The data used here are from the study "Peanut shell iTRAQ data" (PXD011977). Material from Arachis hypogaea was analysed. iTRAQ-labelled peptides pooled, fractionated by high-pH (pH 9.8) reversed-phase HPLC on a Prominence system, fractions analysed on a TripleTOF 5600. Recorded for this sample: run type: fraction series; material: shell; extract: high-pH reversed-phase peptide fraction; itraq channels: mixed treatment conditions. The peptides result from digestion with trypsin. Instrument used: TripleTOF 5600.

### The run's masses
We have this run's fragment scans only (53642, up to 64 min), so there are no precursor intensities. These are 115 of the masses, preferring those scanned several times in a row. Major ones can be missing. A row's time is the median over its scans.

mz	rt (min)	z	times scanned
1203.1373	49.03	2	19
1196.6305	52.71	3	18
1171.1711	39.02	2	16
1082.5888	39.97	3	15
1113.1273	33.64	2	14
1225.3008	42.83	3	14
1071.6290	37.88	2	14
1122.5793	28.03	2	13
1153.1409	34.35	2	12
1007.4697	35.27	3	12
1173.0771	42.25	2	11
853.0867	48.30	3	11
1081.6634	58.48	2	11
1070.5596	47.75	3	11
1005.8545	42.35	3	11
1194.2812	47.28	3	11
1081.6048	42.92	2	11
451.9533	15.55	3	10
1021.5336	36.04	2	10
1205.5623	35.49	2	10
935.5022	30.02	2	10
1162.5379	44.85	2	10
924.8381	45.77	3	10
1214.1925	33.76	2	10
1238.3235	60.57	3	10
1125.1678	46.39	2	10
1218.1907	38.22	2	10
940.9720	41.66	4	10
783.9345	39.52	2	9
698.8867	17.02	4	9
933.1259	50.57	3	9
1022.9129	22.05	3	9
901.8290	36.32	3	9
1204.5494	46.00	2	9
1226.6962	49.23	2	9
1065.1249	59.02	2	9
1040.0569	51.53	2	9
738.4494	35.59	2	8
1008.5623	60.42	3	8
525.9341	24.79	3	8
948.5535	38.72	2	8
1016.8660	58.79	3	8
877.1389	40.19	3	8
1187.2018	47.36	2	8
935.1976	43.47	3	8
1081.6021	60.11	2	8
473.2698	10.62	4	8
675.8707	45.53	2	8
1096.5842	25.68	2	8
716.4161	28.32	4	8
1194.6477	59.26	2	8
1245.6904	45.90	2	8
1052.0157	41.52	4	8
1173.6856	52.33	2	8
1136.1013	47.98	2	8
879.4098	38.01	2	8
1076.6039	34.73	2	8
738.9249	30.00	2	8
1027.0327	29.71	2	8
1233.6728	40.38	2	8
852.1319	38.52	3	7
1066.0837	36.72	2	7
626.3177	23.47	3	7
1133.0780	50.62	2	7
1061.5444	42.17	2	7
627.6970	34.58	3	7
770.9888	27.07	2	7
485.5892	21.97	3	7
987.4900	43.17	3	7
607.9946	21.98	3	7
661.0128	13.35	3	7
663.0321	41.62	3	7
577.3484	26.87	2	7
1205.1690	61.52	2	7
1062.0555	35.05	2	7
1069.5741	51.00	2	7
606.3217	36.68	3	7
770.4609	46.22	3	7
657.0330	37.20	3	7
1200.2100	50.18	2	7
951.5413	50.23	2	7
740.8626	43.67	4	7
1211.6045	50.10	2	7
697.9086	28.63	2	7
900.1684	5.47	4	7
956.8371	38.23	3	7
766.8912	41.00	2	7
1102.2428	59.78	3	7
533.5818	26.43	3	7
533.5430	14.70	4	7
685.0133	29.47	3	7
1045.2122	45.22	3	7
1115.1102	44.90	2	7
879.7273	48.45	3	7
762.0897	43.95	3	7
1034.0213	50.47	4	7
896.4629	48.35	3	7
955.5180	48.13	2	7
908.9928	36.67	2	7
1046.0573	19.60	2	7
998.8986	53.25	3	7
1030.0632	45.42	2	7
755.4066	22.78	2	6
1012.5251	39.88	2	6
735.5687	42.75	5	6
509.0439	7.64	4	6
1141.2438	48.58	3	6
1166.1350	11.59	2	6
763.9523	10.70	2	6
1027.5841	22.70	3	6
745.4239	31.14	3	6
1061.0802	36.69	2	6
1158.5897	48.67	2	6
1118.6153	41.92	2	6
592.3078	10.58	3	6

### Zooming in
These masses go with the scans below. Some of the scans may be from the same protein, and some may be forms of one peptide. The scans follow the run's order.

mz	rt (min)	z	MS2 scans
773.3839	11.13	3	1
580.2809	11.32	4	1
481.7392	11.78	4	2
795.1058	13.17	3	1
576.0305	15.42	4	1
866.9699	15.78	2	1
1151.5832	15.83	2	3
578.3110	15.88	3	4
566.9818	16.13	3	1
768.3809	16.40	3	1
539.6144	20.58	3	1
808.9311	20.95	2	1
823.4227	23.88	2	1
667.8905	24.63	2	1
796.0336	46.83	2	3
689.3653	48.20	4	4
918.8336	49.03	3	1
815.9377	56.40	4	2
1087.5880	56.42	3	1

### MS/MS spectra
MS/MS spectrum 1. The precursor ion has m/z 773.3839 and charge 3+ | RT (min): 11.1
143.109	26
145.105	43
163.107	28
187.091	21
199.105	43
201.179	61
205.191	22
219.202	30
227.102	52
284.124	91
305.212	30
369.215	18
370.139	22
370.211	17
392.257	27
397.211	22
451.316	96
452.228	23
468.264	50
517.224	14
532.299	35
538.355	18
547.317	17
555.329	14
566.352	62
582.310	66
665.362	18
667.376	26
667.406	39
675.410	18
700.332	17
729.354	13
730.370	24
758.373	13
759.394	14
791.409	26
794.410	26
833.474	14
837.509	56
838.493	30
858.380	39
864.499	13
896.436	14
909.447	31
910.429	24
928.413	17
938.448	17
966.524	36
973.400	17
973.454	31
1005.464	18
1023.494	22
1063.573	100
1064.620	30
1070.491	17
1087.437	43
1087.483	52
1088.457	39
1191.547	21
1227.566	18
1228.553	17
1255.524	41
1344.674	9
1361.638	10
Fragment annotation:
ion	m/z
y7	1063.573
y1	451.316
internal-PEG	284.124
b2	582.310
y2	566.352
y5	837.509
b7	1087.483
y3	667.406
y6	966.524
y7++	532.299
whole tag	305.212
internal-PEGI	397.211
b3	729.354
Sequence: [iTRAQ8plex]-YNM[Oxidation]EN[Deamidated]GGPAPEGITDK[iTRAQ8plex] 90%
Source protein: phosphoglucomutase (alpha-D-glucose-1,6-bisphosphate-dependent) (Ahy_A05g022320, A0A444Z2W0)

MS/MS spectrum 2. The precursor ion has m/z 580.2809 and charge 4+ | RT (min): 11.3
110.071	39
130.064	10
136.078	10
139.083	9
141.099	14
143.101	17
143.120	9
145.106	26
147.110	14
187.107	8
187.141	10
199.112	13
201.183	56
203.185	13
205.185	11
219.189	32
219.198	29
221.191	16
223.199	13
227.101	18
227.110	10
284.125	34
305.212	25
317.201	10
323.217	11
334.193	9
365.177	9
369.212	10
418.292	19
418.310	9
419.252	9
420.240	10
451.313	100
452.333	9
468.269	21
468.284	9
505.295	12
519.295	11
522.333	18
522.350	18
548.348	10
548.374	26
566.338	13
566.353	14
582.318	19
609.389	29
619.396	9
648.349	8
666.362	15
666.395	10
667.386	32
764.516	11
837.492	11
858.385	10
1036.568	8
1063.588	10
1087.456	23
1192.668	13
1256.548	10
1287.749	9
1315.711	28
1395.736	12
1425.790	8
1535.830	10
Same neutral mass as scan 1, at another charge and at about the same time. The peaks in common include scan 1's b2, y1, y2, y5 and y7.
Fragment annotation:
ion	m/z
y1	451.313
y3	667.386
whole tag	305.212
b7	1087.456
b1	468.269
b2	582.318
y2	566.338
y5	837.492
b4	858.385
y7	1063.588
immonium Y	136.078
y5++	419.252
y3++	334.193
Sequence: [iTRAQ8plex]-YNM[Oxidation]EN[Deamidated]GGPAPEGITDK[iTRAQ8plex] 95%
Source protein: phosphoglucomutase (alpha-D-glucose-1,6-bisphosphate-dependent) (Ahy_A05g022320, A0A444Z2W0)

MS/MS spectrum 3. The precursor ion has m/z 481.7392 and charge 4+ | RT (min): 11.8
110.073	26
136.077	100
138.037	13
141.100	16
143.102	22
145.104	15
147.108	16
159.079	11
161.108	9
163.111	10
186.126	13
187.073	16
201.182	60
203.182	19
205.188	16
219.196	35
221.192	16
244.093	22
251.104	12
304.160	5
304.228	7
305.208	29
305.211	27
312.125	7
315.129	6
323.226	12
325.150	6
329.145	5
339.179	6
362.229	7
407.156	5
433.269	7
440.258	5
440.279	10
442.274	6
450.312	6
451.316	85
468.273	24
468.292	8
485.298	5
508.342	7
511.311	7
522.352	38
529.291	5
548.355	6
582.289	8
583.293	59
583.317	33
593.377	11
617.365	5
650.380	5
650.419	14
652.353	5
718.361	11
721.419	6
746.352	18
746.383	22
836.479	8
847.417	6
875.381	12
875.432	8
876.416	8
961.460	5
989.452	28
Fragment annotation:
ion	m/z
immonium Y	136.077
y1	451.316
b2	583.293
y2	522.352
b5	989.452
whole tag	305.211
b1	468.273
internal-DAG	244.093
b3	746.352
y4	650.419
a3	718.361
y3	593.377
a1	440.279
y6	836.479
internal-DAGA	315.129
internal-NVD	329.145
internal-YEN	407.156
Sequence: [iTRAQ8plex]-YDYENVDAGAAK[iTRAQ8plex] 99%
Source protein: phosphoglucomutase (alpha-D-glucose-1,6-bisphosphate-dependent) (Ahy_A05g022320, A0A444Z2W0)

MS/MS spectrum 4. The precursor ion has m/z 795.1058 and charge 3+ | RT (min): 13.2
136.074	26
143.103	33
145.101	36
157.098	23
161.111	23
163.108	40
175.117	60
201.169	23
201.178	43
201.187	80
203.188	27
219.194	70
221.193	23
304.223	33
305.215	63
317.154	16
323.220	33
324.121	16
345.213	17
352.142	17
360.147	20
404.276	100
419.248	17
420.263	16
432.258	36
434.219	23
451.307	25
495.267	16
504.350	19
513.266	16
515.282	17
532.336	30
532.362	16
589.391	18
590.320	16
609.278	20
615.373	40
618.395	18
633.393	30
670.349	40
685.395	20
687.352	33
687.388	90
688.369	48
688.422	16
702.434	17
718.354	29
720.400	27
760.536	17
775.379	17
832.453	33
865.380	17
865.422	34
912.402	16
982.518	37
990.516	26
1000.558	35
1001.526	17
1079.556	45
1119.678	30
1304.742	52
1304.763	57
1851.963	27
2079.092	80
Fragment annotation:
ion	m/z
b1	404.276
y7	687.388
b15-NH3	2079.092
y1	175.117
y10	1304.763
b7	1079.556
b3-H2O	615.373
y7-NH3	670.349
y4	432.258
y13++	832.453
y8	1119.678
b2	532.336
b3	633.393
y15	1851.963
y16++	990.516
a2	504.350
y5-H2O	515.282
y6	590.320
internal-PGTSGL	513.266
internal-K[iTRAQ8plex]PGT	688.422
Sequence: [iTRAQ8plex]-VQTSPFDGQK[iTRAQ8plex]PGTSGLR 99%
Source protein: phosphoglucomutase (alpha-D-glucose-1,6-bisphosphate-dependent) (Ahy_A05g022320, A0A444Z2W0)

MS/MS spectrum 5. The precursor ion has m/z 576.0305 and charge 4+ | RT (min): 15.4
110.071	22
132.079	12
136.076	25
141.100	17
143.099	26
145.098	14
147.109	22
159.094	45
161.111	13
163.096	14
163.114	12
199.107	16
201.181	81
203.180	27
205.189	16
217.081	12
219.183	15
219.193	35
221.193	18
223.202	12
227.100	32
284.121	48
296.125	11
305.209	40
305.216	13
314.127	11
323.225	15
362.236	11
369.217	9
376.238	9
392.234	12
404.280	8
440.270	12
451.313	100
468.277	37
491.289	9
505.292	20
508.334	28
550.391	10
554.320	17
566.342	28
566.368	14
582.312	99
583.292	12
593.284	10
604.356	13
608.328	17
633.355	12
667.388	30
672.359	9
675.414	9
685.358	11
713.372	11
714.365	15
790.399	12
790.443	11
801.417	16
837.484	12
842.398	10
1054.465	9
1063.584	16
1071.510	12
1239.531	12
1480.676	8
Compared with scan 2, this peptide measures about 17.00 Da lighter. The peaks in common include scan 2's b1, b2, y1, y2, y3, y5 and y7.
Fragment annotation:
ion	m/z
y1	451.313
b2	582.312
internal-PEG	284.121
whole tag	305.209
b1	468.277
y3	667.388
y2	566.342
immonium Y	136.076
a2	554.320
y7	1063.584
y5	837.484
a1	440.270
a3	685.358
b4	842.398
Sequence: [iTRAQ8plex]-YNMENGGPAPEGITDK[iTRAQ8plex] 99%
Source protein: phosphoglucomutase (alpha-D-glucose-1,6-bisphosphate-dependent) (Ahy_A05g022320, A0A444Z2W0)

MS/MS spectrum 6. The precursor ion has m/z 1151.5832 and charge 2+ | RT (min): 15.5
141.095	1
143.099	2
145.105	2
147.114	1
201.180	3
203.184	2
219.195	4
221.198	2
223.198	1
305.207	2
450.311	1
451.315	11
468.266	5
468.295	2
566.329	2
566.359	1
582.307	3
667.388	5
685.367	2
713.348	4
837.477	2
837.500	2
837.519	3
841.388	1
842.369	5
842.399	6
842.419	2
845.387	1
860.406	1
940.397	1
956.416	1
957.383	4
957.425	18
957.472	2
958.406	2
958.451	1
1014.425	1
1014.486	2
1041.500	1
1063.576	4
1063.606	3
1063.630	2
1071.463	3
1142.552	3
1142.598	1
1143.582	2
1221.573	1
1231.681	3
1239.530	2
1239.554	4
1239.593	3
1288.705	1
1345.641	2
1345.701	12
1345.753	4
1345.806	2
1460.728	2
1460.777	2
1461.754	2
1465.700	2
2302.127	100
Against scan 5, the neutral mass is about 1.06 Da heavier. The peaks in common include scan 5's b4, y1, y3, y5 and y7.
Fragment annotation:
ion	m/z
parent	2302.127
b5	957.425
y11	1345.701
y1	451.315
b4	842.399
y3	667.388
b9	1239.554
b3	713.348
y9	1231.681
y7	1063.606
parent-H2O++	1142.552
b7	1071.463
y5	837.500
a3	685.367
y12	1460.777
y10	1288.705
b9-H2O	1221.573
b5-NH3	940.397
Sequence: [iTRAQ8plex]-YNMEN[Deamidated]GGPAPEGITDK[iTRAQ8plex] 90%
Source protein: phosphoglucomutase (alpha-D-glucose-1,6-bisphosphate-dependent) (Ahy_A05g022320, A0A444Z2W0)

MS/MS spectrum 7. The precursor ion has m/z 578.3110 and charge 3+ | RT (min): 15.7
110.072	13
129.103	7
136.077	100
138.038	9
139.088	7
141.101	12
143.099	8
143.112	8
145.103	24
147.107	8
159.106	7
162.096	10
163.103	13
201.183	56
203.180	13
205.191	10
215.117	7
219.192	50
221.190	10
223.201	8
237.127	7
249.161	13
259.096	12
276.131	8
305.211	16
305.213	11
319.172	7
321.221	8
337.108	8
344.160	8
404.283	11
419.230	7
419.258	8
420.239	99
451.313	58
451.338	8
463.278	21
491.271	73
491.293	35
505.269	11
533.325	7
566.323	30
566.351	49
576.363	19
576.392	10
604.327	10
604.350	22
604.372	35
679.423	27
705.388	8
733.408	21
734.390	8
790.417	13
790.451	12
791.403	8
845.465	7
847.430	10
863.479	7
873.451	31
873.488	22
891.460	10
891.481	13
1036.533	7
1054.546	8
Fragment annotation:
ion	m/z
immonium Y	136.077
b1	420.239
b2	491.271
y1	451.313
y2	566.351
b3	604.372
b6-H2O	873.451
y3	679.423
b4	733.408
a2	463.278
a3	576.363
b5	790.417
b6	891.481
whole tag	305.213
b7	1054.546
a6	863.479
b7-H2O	1036.533
Sequence: [iTRAQ8plex]-DAIEGTYIDK[iTRAQ8plex] 99%
Source protein: Small ribosomal subunit protein uS17 (Ahy_A01g001307, A0A445AVN4)

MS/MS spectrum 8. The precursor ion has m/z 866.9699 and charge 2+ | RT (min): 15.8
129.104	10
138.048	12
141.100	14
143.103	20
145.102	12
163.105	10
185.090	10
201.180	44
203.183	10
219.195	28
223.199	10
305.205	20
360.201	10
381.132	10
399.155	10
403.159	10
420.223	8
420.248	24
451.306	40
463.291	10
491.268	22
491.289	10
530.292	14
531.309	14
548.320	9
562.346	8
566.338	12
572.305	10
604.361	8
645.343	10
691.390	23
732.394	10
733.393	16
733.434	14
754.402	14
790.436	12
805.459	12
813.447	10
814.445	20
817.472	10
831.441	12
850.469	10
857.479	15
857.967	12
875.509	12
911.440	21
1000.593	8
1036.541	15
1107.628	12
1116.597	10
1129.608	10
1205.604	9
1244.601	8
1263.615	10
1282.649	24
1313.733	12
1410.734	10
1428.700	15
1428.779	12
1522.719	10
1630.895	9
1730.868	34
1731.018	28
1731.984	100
The same neutral mass as scan 7, at another charge and at about the same time. Recurring here: scan 7's b2, b3, b4 and y2.
Fragment annotation:
ion	m/z
b9	1282.649
b2	491.268
b4	733.393
b7-H2O	1036.541
b5	790.436
y2	566.338
y9	1313.733
parent-H2O++	857.967
y7	1129.608
b3	604.361
Sequence: [iTRAQ8plex]-DAIEGTYIDK[iTRAQ8plex] 90%
Source protein: Small ribosomal subunit protein uS17 (Ahy_A01g001307, A0A445AVN4)

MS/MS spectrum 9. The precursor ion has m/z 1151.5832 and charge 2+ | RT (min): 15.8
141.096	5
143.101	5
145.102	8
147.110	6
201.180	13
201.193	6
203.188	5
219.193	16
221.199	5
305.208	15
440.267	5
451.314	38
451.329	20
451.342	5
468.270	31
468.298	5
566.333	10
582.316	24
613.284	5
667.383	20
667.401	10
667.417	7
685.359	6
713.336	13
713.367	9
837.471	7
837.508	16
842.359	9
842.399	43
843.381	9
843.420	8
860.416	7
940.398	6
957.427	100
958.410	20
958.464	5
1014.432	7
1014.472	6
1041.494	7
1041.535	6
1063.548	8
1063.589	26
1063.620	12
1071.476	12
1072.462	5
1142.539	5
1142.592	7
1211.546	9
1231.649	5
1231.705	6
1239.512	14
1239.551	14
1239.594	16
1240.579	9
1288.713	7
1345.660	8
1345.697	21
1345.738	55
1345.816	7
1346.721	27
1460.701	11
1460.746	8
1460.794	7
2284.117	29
Same precursor as scan 6 and at about the same time. The peaks in common include scan 6's b9, y1, y3, y5, y7, y9, y10 and y12.
Fragment annotation:
ion	m/z
b5	957.427
y11	1345.738
b4	842.399
y1	451.314
b1	468.270
y7	1063.589
b2	582.316
y5	837.508
b9	1239.551
b7	1071.476
y3	667.401
b3	713.367
y12	1460.746
parent-H2O++	1142.592
y10	1288.713
b6	1014.432
a3	685.359
b5-NH3	940.398
y9	1231.705
internal-PEGITD	613.284
Sequence: [iTRAQ8plex]-YNMEN[Deamidated]GGPAPEGITDK[iTRAQ8plex] 90%
Source protein: phosphoglucomutase (alpha-D-glucose-1,6-bisphosphate-dependent) (Ahy_A05g022320, A0A444Z2W0)

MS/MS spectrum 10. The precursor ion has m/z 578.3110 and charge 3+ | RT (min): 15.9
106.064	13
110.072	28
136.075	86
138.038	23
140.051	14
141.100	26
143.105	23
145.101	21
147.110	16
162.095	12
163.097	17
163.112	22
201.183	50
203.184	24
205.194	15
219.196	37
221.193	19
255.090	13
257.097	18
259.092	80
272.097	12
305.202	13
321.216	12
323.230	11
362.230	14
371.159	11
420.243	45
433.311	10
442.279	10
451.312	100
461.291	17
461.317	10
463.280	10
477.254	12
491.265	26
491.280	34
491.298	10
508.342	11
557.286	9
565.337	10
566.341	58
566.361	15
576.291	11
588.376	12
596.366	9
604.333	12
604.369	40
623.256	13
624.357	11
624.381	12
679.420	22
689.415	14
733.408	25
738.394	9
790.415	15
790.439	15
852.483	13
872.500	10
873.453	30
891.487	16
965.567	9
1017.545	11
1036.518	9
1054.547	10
Same precursor as scan 7 and at about the same time. Shared peaks include scan 7's b3, b4, b5, b6, b7, y1, y2 and y3.
Fragment annotation:
ion	m/z
y1	451.312
immonium Y	136.075
y2	566.341
b1	420.243
b3	604.369
b2	491.280
b6-H2O	873.453
b4	733.408
y3	679.420
b6	891.487
b5	790.415
b7	1054.547
a2	463.280
y1-H2O	433.311
b7-H2O	1036.518
Sequence: [iTRAQ8plex]-DAIEGTYIDK[iTRAQ8plex] 99%
Source protein: Small ribosomal subunit protein uS17 (Ahy_A01g001307, A0A445AVN4)

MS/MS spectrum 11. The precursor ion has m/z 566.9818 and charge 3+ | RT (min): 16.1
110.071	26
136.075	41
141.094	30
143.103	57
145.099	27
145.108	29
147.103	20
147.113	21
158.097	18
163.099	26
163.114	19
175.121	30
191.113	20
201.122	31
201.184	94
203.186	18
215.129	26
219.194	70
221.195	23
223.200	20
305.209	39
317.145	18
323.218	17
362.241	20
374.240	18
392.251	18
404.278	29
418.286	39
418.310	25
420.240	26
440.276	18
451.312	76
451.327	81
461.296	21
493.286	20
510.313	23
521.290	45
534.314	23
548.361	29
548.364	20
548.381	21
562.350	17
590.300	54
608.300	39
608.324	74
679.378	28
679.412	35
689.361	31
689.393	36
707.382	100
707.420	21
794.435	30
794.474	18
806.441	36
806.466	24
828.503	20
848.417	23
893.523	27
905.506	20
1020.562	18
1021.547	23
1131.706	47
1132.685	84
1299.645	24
Fragment annotation:
ion	m/z
b4	707.382
y1	451.312
b3	608.324
b3-H2O	590.300
b2	521.290
b4-H2O	689.393
y5	893.523
b5	806.466
a2	493.286
y4	794.474
b7	1020.562
b1	392.251
Sequence: [iTRAQ8plex]-SESVVVDIDK[iTRAQ8plex] 99%
Source protein: CNNM transmembrane domain-containing protein (Ahy_B01g055853, A0A445AXC5)

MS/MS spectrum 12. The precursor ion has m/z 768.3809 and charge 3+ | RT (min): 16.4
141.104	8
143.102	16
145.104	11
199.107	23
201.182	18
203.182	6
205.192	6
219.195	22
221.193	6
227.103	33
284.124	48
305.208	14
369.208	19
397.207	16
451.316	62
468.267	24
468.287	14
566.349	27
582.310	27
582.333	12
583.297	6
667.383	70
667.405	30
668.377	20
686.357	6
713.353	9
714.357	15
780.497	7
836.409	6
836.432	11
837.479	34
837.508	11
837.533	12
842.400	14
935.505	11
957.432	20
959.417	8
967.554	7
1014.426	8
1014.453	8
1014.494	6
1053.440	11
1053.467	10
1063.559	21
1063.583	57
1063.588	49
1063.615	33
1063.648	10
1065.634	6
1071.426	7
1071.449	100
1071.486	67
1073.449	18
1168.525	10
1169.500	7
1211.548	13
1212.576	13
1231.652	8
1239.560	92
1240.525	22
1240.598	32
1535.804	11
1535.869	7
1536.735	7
Fragment annotation:
ion	m/z
b9	1239.560
y3	667.383
b7	1071.486
y1	451.316
y7	1063.588
internal-PEG	284.124
b2	582.310
y2	566.349
b1	468.267
b5	957.432
internal-PEGI	397.207
b3 isotope	714.357
b4	842.400
y5	837.508
b7-H2O	1053.467
b8	1168.525
b3	713.353
b6	1014.453
Sequence: [iTRAQ8plex]-YNMEN[Deamidated]GGPAPEGITDK[iTRAQ8plex] isolated at M+1 90%
Source protein: phosphoglucomutase (alpha-D-glucose-1,6-bisphosphate-dependent) (Ahy_A05g022320, A0A444Z2W0)

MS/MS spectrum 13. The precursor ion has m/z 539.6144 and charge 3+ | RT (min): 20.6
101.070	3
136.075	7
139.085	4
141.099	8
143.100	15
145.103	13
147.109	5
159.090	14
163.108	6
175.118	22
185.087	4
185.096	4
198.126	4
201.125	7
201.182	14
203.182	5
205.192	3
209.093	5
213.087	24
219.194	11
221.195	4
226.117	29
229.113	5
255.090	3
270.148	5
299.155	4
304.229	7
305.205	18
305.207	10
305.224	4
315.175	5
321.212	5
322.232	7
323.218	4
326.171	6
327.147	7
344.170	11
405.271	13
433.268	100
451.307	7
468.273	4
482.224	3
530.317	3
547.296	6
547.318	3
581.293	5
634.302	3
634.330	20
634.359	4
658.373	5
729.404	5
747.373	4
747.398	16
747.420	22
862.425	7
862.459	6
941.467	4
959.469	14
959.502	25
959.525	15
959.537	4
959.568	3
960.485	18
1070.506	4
Fragment annotation:
ion	m/z
b1	433.268
internal-PQ	226.117
y8	959.502
internal-PD	213.087
y6	747.420
y1	175.118
y5	634.330
immonium W	159.090
a1	405.271
y2-NH3	344.170
y7	862.425
internal-IS	201.125
internal-PDI	326.171
y4	547.296
b3	658.373
y6-H2O	729.404
y8-H2O	941.467
y9-NH3	1070.506
immonium Q	101.070
b2	530.317
Sequence: [iTRAQ8plex]-QPQPDISSVWR 99%
Source protein: Fungal lipase-type domain-containing protein (Ahy_B06g079907, A0A444YGN1)

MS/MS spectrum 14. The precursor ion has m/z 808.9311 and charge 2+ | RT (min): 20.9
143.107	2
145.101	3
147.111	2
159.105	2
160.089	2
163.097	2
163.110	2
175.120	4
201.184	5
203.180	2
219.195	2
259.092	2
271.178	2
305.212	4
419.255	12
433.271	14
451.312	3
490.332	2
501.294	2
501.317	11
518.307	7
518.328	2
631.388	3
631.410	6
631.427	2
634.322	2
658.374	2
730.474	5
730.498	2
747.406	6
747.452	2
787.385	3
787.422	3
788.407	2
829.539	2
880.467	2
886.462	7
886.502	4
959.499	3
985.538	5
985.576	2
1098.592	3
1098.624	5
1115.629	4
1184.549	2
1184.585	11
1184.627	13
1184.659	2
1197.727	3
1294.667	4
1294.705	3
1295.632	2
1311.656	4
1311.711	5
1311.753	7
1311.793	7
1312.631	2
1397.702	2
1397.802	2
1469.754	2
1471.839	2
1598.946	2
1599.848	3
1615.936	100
Same neutral mass as scan 13, in a different charge state and at about the same time. Shared peaks include that scan's b1, b3, y1, y5, y6 and y8.
Fragment annotation:
ion	m/z
b1	433.271
y10	1184.585
y6	747.406
y1	175.120
y8	959.499
y5	634.322
b3	658.374
Sequence: [iTRAQ8plex]-QPQPDISSVWR 90%
Source protein: Fungal lipase-type domain-containing protein (Ahy_B06g079907, A0A444YGN1)
Further peaks fit a co-eluting peptide: [iTRAQ8plex]-NVLVVGGGDGGVLR [z=2] - b5 829.539, y10 886.462, y11 985.538, b9 1115.629

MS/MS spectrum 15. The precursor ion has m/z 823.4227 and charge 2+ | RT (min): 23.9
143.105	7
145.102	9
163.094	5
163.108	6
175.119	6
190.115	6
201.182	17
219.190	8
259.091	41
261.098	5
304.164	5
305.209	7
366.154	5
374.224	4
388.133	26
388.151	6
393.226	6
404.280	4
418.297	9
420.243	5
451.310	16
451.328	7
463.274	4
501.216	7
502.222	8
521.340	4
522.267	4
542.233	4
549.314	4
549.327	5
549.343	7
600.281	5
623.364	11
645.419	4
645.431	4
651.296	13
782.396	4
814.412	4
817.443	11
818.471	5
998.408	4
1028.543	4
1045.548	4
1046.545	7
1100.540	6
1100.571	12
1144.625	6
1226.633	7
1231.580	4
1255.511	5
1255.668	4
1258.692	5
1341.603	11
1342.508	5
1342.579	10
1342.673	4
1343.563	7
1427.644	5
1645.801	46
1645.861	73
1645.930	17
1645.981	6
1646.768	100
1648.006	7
Fragment annotation:
ion	m/z
b8	1226.633
y1	175.119
b1	420.243
b4	782.396
parent-H2O++	814.412
Sequence: [iTRAQ8plex]-DSQFLSFPSSAR 65%
Source protein: J domain-containing protein (Ahy_A08g040970, A0A445C172), if the peptide is right

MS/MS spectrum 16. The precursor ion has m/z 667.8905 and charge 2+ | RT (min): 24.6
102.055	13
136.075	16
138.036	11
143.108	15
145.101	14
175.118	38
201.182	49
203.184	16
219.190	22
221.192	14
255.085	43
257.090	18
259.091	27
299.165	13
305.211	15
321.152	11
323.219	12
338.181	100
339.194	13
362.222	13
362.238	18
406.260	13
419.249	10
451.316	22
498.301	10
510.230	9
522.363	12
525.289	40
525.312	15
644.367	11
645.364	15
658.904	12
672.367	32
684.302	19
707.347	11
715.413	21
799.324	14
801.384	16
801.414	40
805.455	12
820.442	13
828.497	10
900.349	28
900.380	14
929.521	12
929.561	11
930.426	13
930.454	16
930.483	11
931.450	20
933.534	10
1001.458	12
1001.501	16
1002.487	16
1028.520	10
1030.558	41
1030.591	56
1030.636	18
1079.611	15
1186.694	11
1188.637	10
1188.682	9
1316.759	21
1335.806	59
Fragment annotation:
ion	m/z
y1	175.118
y6	715.413
whole tag	305.211
immonium E	102.055
b1	406.260
parent-H2O++	658.904
y5	644.367
y7	828.497
Sequence: [iTRAQ8plex]-TTIANLIER 90%
Source protein: ABC transporter B family member (Ahy_B01g056619, A0A445AZ78)

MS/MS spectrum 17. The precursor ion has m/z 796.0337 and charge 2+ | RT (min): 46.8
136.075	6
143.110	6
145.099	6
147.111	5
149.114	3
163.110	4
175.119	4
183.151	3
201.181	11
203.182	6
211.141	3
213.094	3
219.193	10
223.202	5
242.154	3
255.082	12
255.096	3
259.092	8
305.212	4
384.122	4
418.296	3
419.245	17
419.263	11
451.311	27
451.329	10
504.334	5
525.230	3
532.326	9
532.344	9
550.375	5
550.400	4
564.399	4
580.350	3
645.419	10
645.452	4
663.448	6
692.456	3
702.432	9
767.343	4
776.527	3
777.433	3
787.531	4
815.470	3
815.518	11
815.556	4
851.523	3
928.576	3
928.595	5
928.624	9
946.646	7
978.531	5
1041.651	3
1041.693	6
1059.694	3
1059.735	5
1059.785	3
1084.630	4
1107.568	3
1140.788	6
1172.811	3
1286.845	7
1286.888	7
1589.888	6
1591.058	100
Fragment annotation:
ion	m/z
parent	1591.058
y1	451.311
b5	815.518
b1	419.263
b3	645.419
b2	532.344
b4	702.432
b6	928.624
y6	946.646
b8	1140.788
b7	1041.693
a2	504.334
y7	1059.735
y2	550.375
whole tag	305.212
y3-H2O	645.452
parent-NH3++	787.531
y8	1172.811
Sequence: [iTRAQ8plex]-NIIGLLLVK[iTRAQ8plex] 90%; else [iTRAQ8plex]-NIIGLILVK[iTRAQ8plex] 10%
Source protein: CNNM transmembrane domain-containing protein (Ahy_B01g055853, A0A445AXC5)

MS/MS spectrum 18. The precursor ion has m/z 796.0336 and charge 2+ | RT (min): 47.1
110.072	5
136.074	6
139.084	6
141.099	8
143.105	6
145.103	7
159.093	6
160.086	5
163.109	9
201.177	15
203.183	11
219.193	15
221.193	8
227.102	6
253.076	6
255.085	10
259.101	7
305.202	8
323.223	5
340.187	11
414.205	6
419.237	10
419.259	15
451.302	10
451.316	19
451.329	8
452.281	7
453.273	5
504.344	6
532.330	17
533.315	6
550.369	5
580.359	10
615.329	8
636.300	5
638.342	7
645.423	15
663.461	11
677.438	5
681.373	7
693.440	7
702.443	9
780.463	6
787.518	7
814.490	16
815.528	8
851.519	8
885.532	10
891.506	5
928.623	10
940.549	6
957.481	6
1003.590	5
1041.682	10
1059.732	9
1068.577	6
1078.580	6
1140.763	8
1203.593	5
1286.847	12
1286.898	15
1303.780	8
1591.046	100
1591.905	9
The same precursor as scan 17 and at about the same time. The peaks in common include scan 17's b3, b4, b5, b6, b7, b8, y1 and y7.
Fragment annotation:
ion	m/z
y1	451.316
b2	532.330
b3	645.423
b1	419.259
y3	663.461
b6	928.623
b7	1041.682
y7	1059.732
b4	702.443
b8	1140.763
b5	815.528
parent-NH3++	787.518
a2	504.344
Sequence: [iTRAQ8plex]-NIIGLLLVK[iTRAQ8plex] 90%; else [iTRAQ8plex]-NIIGLILVK[iTRAQ8plex] 10%
Source protein: CNNM transmembrane domain-containing protein (Ahy_B01g055853, A0A445AXC5)

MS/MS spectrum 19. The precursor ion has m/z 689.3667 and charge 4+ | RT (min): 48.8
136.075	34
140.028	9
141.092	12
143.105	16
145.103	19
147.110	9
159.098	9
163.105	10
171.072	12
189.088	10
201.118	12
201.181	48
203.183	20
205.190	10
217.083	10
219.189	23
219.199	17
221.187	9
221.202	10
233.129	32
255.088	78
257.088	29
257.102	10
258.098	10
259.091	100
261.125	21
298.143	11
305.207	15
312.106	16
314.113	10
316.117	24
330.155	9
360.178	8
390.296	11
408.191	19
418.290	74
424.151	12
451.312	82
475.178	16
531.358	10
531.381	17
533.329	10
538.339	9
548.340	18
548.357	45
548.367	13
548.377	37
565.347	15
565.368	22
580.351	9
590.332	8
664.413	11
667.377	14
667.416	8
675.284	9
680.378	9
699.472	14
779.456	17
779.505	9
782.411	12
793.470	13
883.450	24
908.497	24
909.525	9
Fragment annotation:
ion	m/z
y1	451.312
b1	418.290
b5	908.497
b2	565.368
b4	779.456
y2	548.367
a1	390.296
Sequence: [iTRAQ8plex]-IFVDELGAQENSLLNC[Carbamidomethyl]VPK[iTRAQ8plex] 90%
Source protein: phosphoglucomutase (alpha-D-glucose-1,6-bisphosphate-dependent) (Ahy_A05g022320, A0A444Z2W0)

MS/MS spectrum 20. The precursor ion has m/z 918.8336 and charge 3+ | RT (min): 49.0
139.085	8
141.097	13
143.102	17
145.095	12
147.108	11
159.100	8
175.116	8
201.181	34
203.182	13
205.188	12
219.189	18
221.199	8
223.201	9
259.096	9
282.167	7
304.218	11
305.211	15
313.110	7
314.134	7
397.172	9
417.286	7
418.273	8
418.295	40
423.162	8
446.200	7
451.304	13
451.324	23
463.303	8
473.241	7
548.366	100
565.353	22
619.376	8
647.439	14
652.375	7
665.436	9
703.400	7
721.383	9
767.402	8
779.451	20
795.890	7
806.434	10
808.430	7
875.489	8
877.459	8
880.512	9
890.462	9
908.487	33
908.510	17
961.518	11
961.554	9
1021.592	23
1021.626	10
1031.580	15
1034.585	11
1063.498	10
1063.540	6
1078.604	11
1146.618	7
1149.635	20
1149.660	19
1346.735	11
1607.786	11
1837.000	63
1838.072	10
The same neutral mass as scan 19, in a different charge state and at about the same time. Shared peaks include that scan's b1, b4, b5, y1 and y2.
Fragment annotation:
ion	m/z
y2	548.366
b1	418.295
y1	451.324
b6	1021.592
b4	779.451
b8	1149.635
b5	908.510
whole tag	305.211
y3	647.439
b7	1078.604
y6	1034.585
Sequence: [iTRAQ8plex]-IFVDELGAQENSLLNC[Carbamidomethyl]VPK[iTRAQ8plex] 99%
Source protein: phosphoglucomutase (alpha-D-glucose-1,6-bisphosphate-dependent) (Ahy_A05g022320, A0A444Z2W0)

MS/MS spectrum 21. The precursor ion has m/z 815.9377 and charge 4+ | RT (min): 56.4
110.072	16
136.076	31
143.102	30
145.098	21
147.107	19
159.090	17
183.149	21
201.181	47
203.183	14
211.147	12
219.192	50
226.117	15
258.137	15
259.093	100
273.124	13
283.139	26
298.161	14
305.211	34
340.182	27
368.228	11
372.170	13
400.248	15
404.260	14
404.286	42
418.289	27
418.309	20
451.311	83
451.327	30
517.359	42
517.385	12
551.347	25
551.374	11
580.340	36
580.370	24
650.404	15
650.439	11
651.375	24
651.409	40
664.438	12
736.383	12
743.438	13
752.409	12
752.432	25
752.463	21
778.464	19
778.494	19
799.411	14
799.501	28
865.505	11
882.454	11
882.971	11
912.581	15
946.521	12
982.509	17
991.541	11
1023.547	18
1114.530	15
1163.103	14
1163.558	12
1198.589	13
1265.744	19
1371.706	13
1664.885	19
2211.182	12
Fragment annotation:
ion	m/z
y1	451.311
b1	404.286
y3	651.409
immonium Y	136.076
b2	551.347
y4	752.432
y2	580.370
b8	1265.744
b11	1664.885
b4	778.464
b15-H2O++	1023.547
immonium H	110.072
b17++	1163.103
b13++	946.521
b16	2211.182
Sequence: [iTRAQ8plex]-VFVQPNYLHN[Deamidated]FVQATFNALTAEK[iTRAQ8plex] 75%; else [iTRAQ8plex]-VFVQPN[Deamidated]YLHNFVQATFNALTAEK[iTRAQ8plex] 15%
Source protein: phosphoglucomutase (alpha-D-glucose-1,6-bisphosphate-dependent) (Ahy_A05g022320, A0A444Z2W0)

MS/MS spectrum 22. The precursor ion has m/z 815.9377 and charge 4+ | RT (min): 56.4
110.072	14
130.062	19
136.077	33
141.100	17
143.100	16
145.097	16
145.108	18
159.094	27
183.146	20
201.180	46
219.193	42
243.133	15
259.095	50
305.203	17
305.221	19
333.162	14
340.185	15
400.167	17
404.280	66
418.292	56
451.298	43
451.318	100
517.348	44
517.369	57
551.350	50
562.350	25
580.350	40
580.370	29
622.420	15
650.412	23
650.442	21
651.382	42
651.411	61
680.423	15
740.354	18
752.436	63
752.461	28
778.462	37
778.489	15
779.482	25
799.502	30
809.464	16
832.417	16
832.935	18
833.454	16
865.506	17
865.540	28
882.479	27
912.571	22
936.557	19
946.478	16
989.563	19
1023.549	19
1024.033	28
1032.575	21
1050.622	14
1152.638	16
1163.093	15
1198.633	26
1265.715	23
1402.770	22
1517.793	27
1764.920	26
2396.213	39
Fragment annotation:
ion	m/z
y1	451.318
b1	404.280
y4	752.436
y3	651.411
b2	551.350
b18	2396.213
immonium Y	136.077
y2	580.370
y5	865.540
b15-NH3++	1024.033
b12++	882.479
b10	1517.793
b18++	1198.633
y2-H2O	562.350
b3	650.412
b8	1265.715
b9	1402.770
y6	936.557
b15-H2O++	1023.549
b6	989.563
b11++	832.935
b7	1152.638
b4	778.489
b17++	1163.093
a3	622.420
y7	1050.622
immonium H	110.072
Sequence: [iTRAQ8plex]-VFVQPNYLHN[Deamidated]FVQATFNALTAEK[iTRAQ8plex] 95%
Source protein: phosphoglucomutase (alpha-D-glucose-1,6-bisphosphate-dependent) (Ahy_A05g022320, A0A444Z2W0)

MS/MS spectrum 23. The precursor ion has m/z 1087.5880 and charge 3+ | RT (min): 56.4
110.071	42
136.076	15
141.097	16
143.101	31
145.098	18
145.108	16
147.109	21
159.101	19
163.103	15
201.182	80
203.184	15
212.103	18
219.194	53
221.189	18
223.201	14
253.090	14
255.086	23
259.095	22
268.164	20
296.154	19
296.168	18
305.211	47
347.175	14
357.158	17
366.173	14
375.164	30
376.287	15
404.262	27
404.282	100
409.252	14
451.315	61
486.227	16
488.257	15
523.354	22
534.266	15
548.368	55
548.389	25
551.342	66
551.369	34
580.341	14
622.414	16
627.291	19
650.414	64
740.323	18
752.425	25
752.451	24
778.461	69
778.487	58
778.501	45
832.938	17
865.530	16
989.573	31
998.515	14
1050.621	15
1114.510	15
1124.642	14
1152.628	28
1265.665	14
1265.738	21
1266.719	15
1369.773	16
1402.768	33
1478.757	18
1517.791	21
The same neutral mass as scan 22, in a different charge state and at about the same time. Shared peaks include that scan's b8, b9, b10, b11++, y1, y4, y5 and y7.
Fragment annotation:
ion	m/z
b1	404.282
b2	551.342
b3	650.414
y1	451.315
b4	778.487
whole tag	305.211
immonium H	110.071
b9	1402.768
b6	989.573
internal-PNY	375.164
b7	1152.628
y4	752.451
a2	523.354
b10	1517.791
b8	1265.738
internal-PN	212.103
b11++	832.938
y10	1369.773
a3	622.414
y5	865.530
immonium Y	136.076
a1	376.287
y7	1050.621
y15++	998.515
internal-HN[Deamidated]	253.090
a7	1124.642
Sequence: [iTRAQ8plex]-VFVQPNYLHN[Deamidated]FVQATFNALTAEK[iTRAQ8plex] 95%
Source protein: phosphoglucomutase (alpha-D-glucose-1,6-bisphosphate-dependent) (Ahy_A05g022320, A0A444Z2W0)

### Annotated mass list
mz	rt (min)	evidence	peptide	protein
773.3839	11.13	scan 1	[iTRAQ8plex]-YNM[Oxidation]EN[Deamidated]GGPAPEGITDK[iTRAQ8plex]	phosphoglucomutase (alpha-D-glucose-1,6-bisphosphate-dependent) (A0A444Z2W0)
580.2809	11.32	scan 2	[iTRAQ8plex]-YNM[Oxidation]EN[Deamidated]GGPAPEGITDK[iTRAQ8plex]	phosphoglucomutase (alpha-D-glucose-1,6-bisphosphate-dependent) (A0A444Z2W0)
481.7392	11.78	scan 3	[iTRAQ8plex]-YDYENVDAGAAK[iTRAQ8plex]	phosphoglucomutase (alpha-D-glucose-1,6-bisphosphate-dependent) (A0A444Z2W0)
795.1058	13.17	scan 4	[iTRAQ8plex]-VQTSPFDGQK[iTRAQ8plex]PGTSGLR	phosphoglucomutase (alpha-D-glucose-1,6-bisphosphate-dependent) (A0A444Z2W0)
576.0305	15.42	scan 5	[iTRAQ8plex]-YNMENGGPAPEGITDK[iTRAQ8plex]	phosphoglucomutase (alpha-D-glucose-1,6-bisphosphate-dependent) (A0A444Z2W0)
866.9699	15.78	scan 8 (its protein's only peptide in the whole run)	[iTRAQ8plex]-DAIEGTYIDK[iTRAQ8plex]	Small ribosomal subunit protein uS17 (A0A445AVN4) (rests on one peptide)
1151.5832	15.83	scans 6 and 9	[iTRAQ8plex]-YNMEN[Deamidated]GGPAPEGITDK[iTRAQ8plex]	phosphoglucomutase (alpha-D-glucose-1,6-bisphosphate-dependent) (A0A444Z2W0)
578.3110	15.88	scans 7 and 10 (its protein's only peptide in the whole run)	[iTRAQ8plex]-DAIEGTYIDK[iTRAQ8plex]	Small ribosomal subunit protein uS17 (A0A445AVN4) (rests on one peptide)
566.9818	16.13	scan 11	[iTRAQ8plex]-SESVVVDIDK[iTRAQ8plex]	CNNM transmembrane domain-containing protein (A0A445AXC5)
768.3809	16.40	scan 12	[iTRAQ8plex]-YNMEN[Deamidated]GGPAPEGITDK[iTRAQ8plex] isolated at M+1	phosphoglucomutase (alpha-D-glucose-1,6-bisphosphate-dependent) (A0A444Z2W0)
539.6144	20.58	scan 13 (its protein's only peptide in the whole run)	[iTRAQ8plex]-QPQPDISSVWR	Fungal lipase-type domain-containing protein (A0A444YGN1) (rests on one peptide)
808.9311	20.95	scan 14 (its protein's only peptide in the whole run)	[iTRAQ8plex]-QPQPDISSVWR	Fungal lipase-type domain-containing protein (A0A444YGN1) (rests on one peptide)
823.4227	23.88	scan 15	[iTRAQ8plex]-DSQFLSFPSSAR (uncertain)	J domain-containing protein (A0A445C172), if the peptide is right
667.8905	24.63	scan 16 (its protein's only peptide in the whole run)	[iTRAQ8plex]-TTIANLIER	ABC transporter B family member (A0A445AZ78) (rests on one peptide)
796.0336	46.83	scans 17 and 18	[iTRAQ8plex]-NIIGLLLVK[iTRAQ8plex]	CNNM transmembrane domain-containing protein (A0A445AXC5)
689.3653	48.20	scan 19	[iTRAQ8plex]-IFVDELGAQENSLLNC[Carbamidomethyl]VPK[iTRAQ8plex]	phosphoglucomutase (alpha-D-glucose-1,6-bisphosphate-dependent) (A0A444Z2W0)
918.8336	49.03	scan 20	[iTRAQ8plex]-IFVDELGAQENSLLNC[Carbamidomethyl]VPK[iTRAQ8plex]	phosphoglucomutase (alpha-D-glucose-1,6-bisphosphate-dependent) (A0A444Z2W0)
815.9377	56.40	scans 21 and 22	[iTRAQ8plex]-VFVQPNYLHN[Deamidated]FVQATFNALTAEK[iTRAQ8plex]	phosphoglucomutase (alpha-D-glucose-1,6-bisphosphate-dependent) (A0A444Z2W0)
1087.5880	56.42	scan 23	[iTRAQ8plex]-VFVQPNYLHN[Deamidated]FVQATFNALTAEK[iTRAQ8plex]	phosphoglucomutase (alpha-D-glucose-1,6-bisphosphate-dependent) (A0A444Z2W0)

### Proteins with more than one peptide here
- Scans 1, 2, 3, 4, 5, 6, 9, 12, 19, 20, 21, 22 and 23: 5 peptides of phosphoglucomutase (alpha-D-glucose-1,6-bisphosphate-dependent) (Ahy_A05g022320, A0A444Z2W0). These scans cover residues 9-25, 30-52, 138-153, 241-259 and 447-458 of its 582 residues.
- Scans 11, 17 and 18: 2 peptides of CNNM transmembrane domain-containing protein (Ahy_B01g055853, A0A445AXC5). These scans cover residues 330-338 and 427-436 of its 548 residues.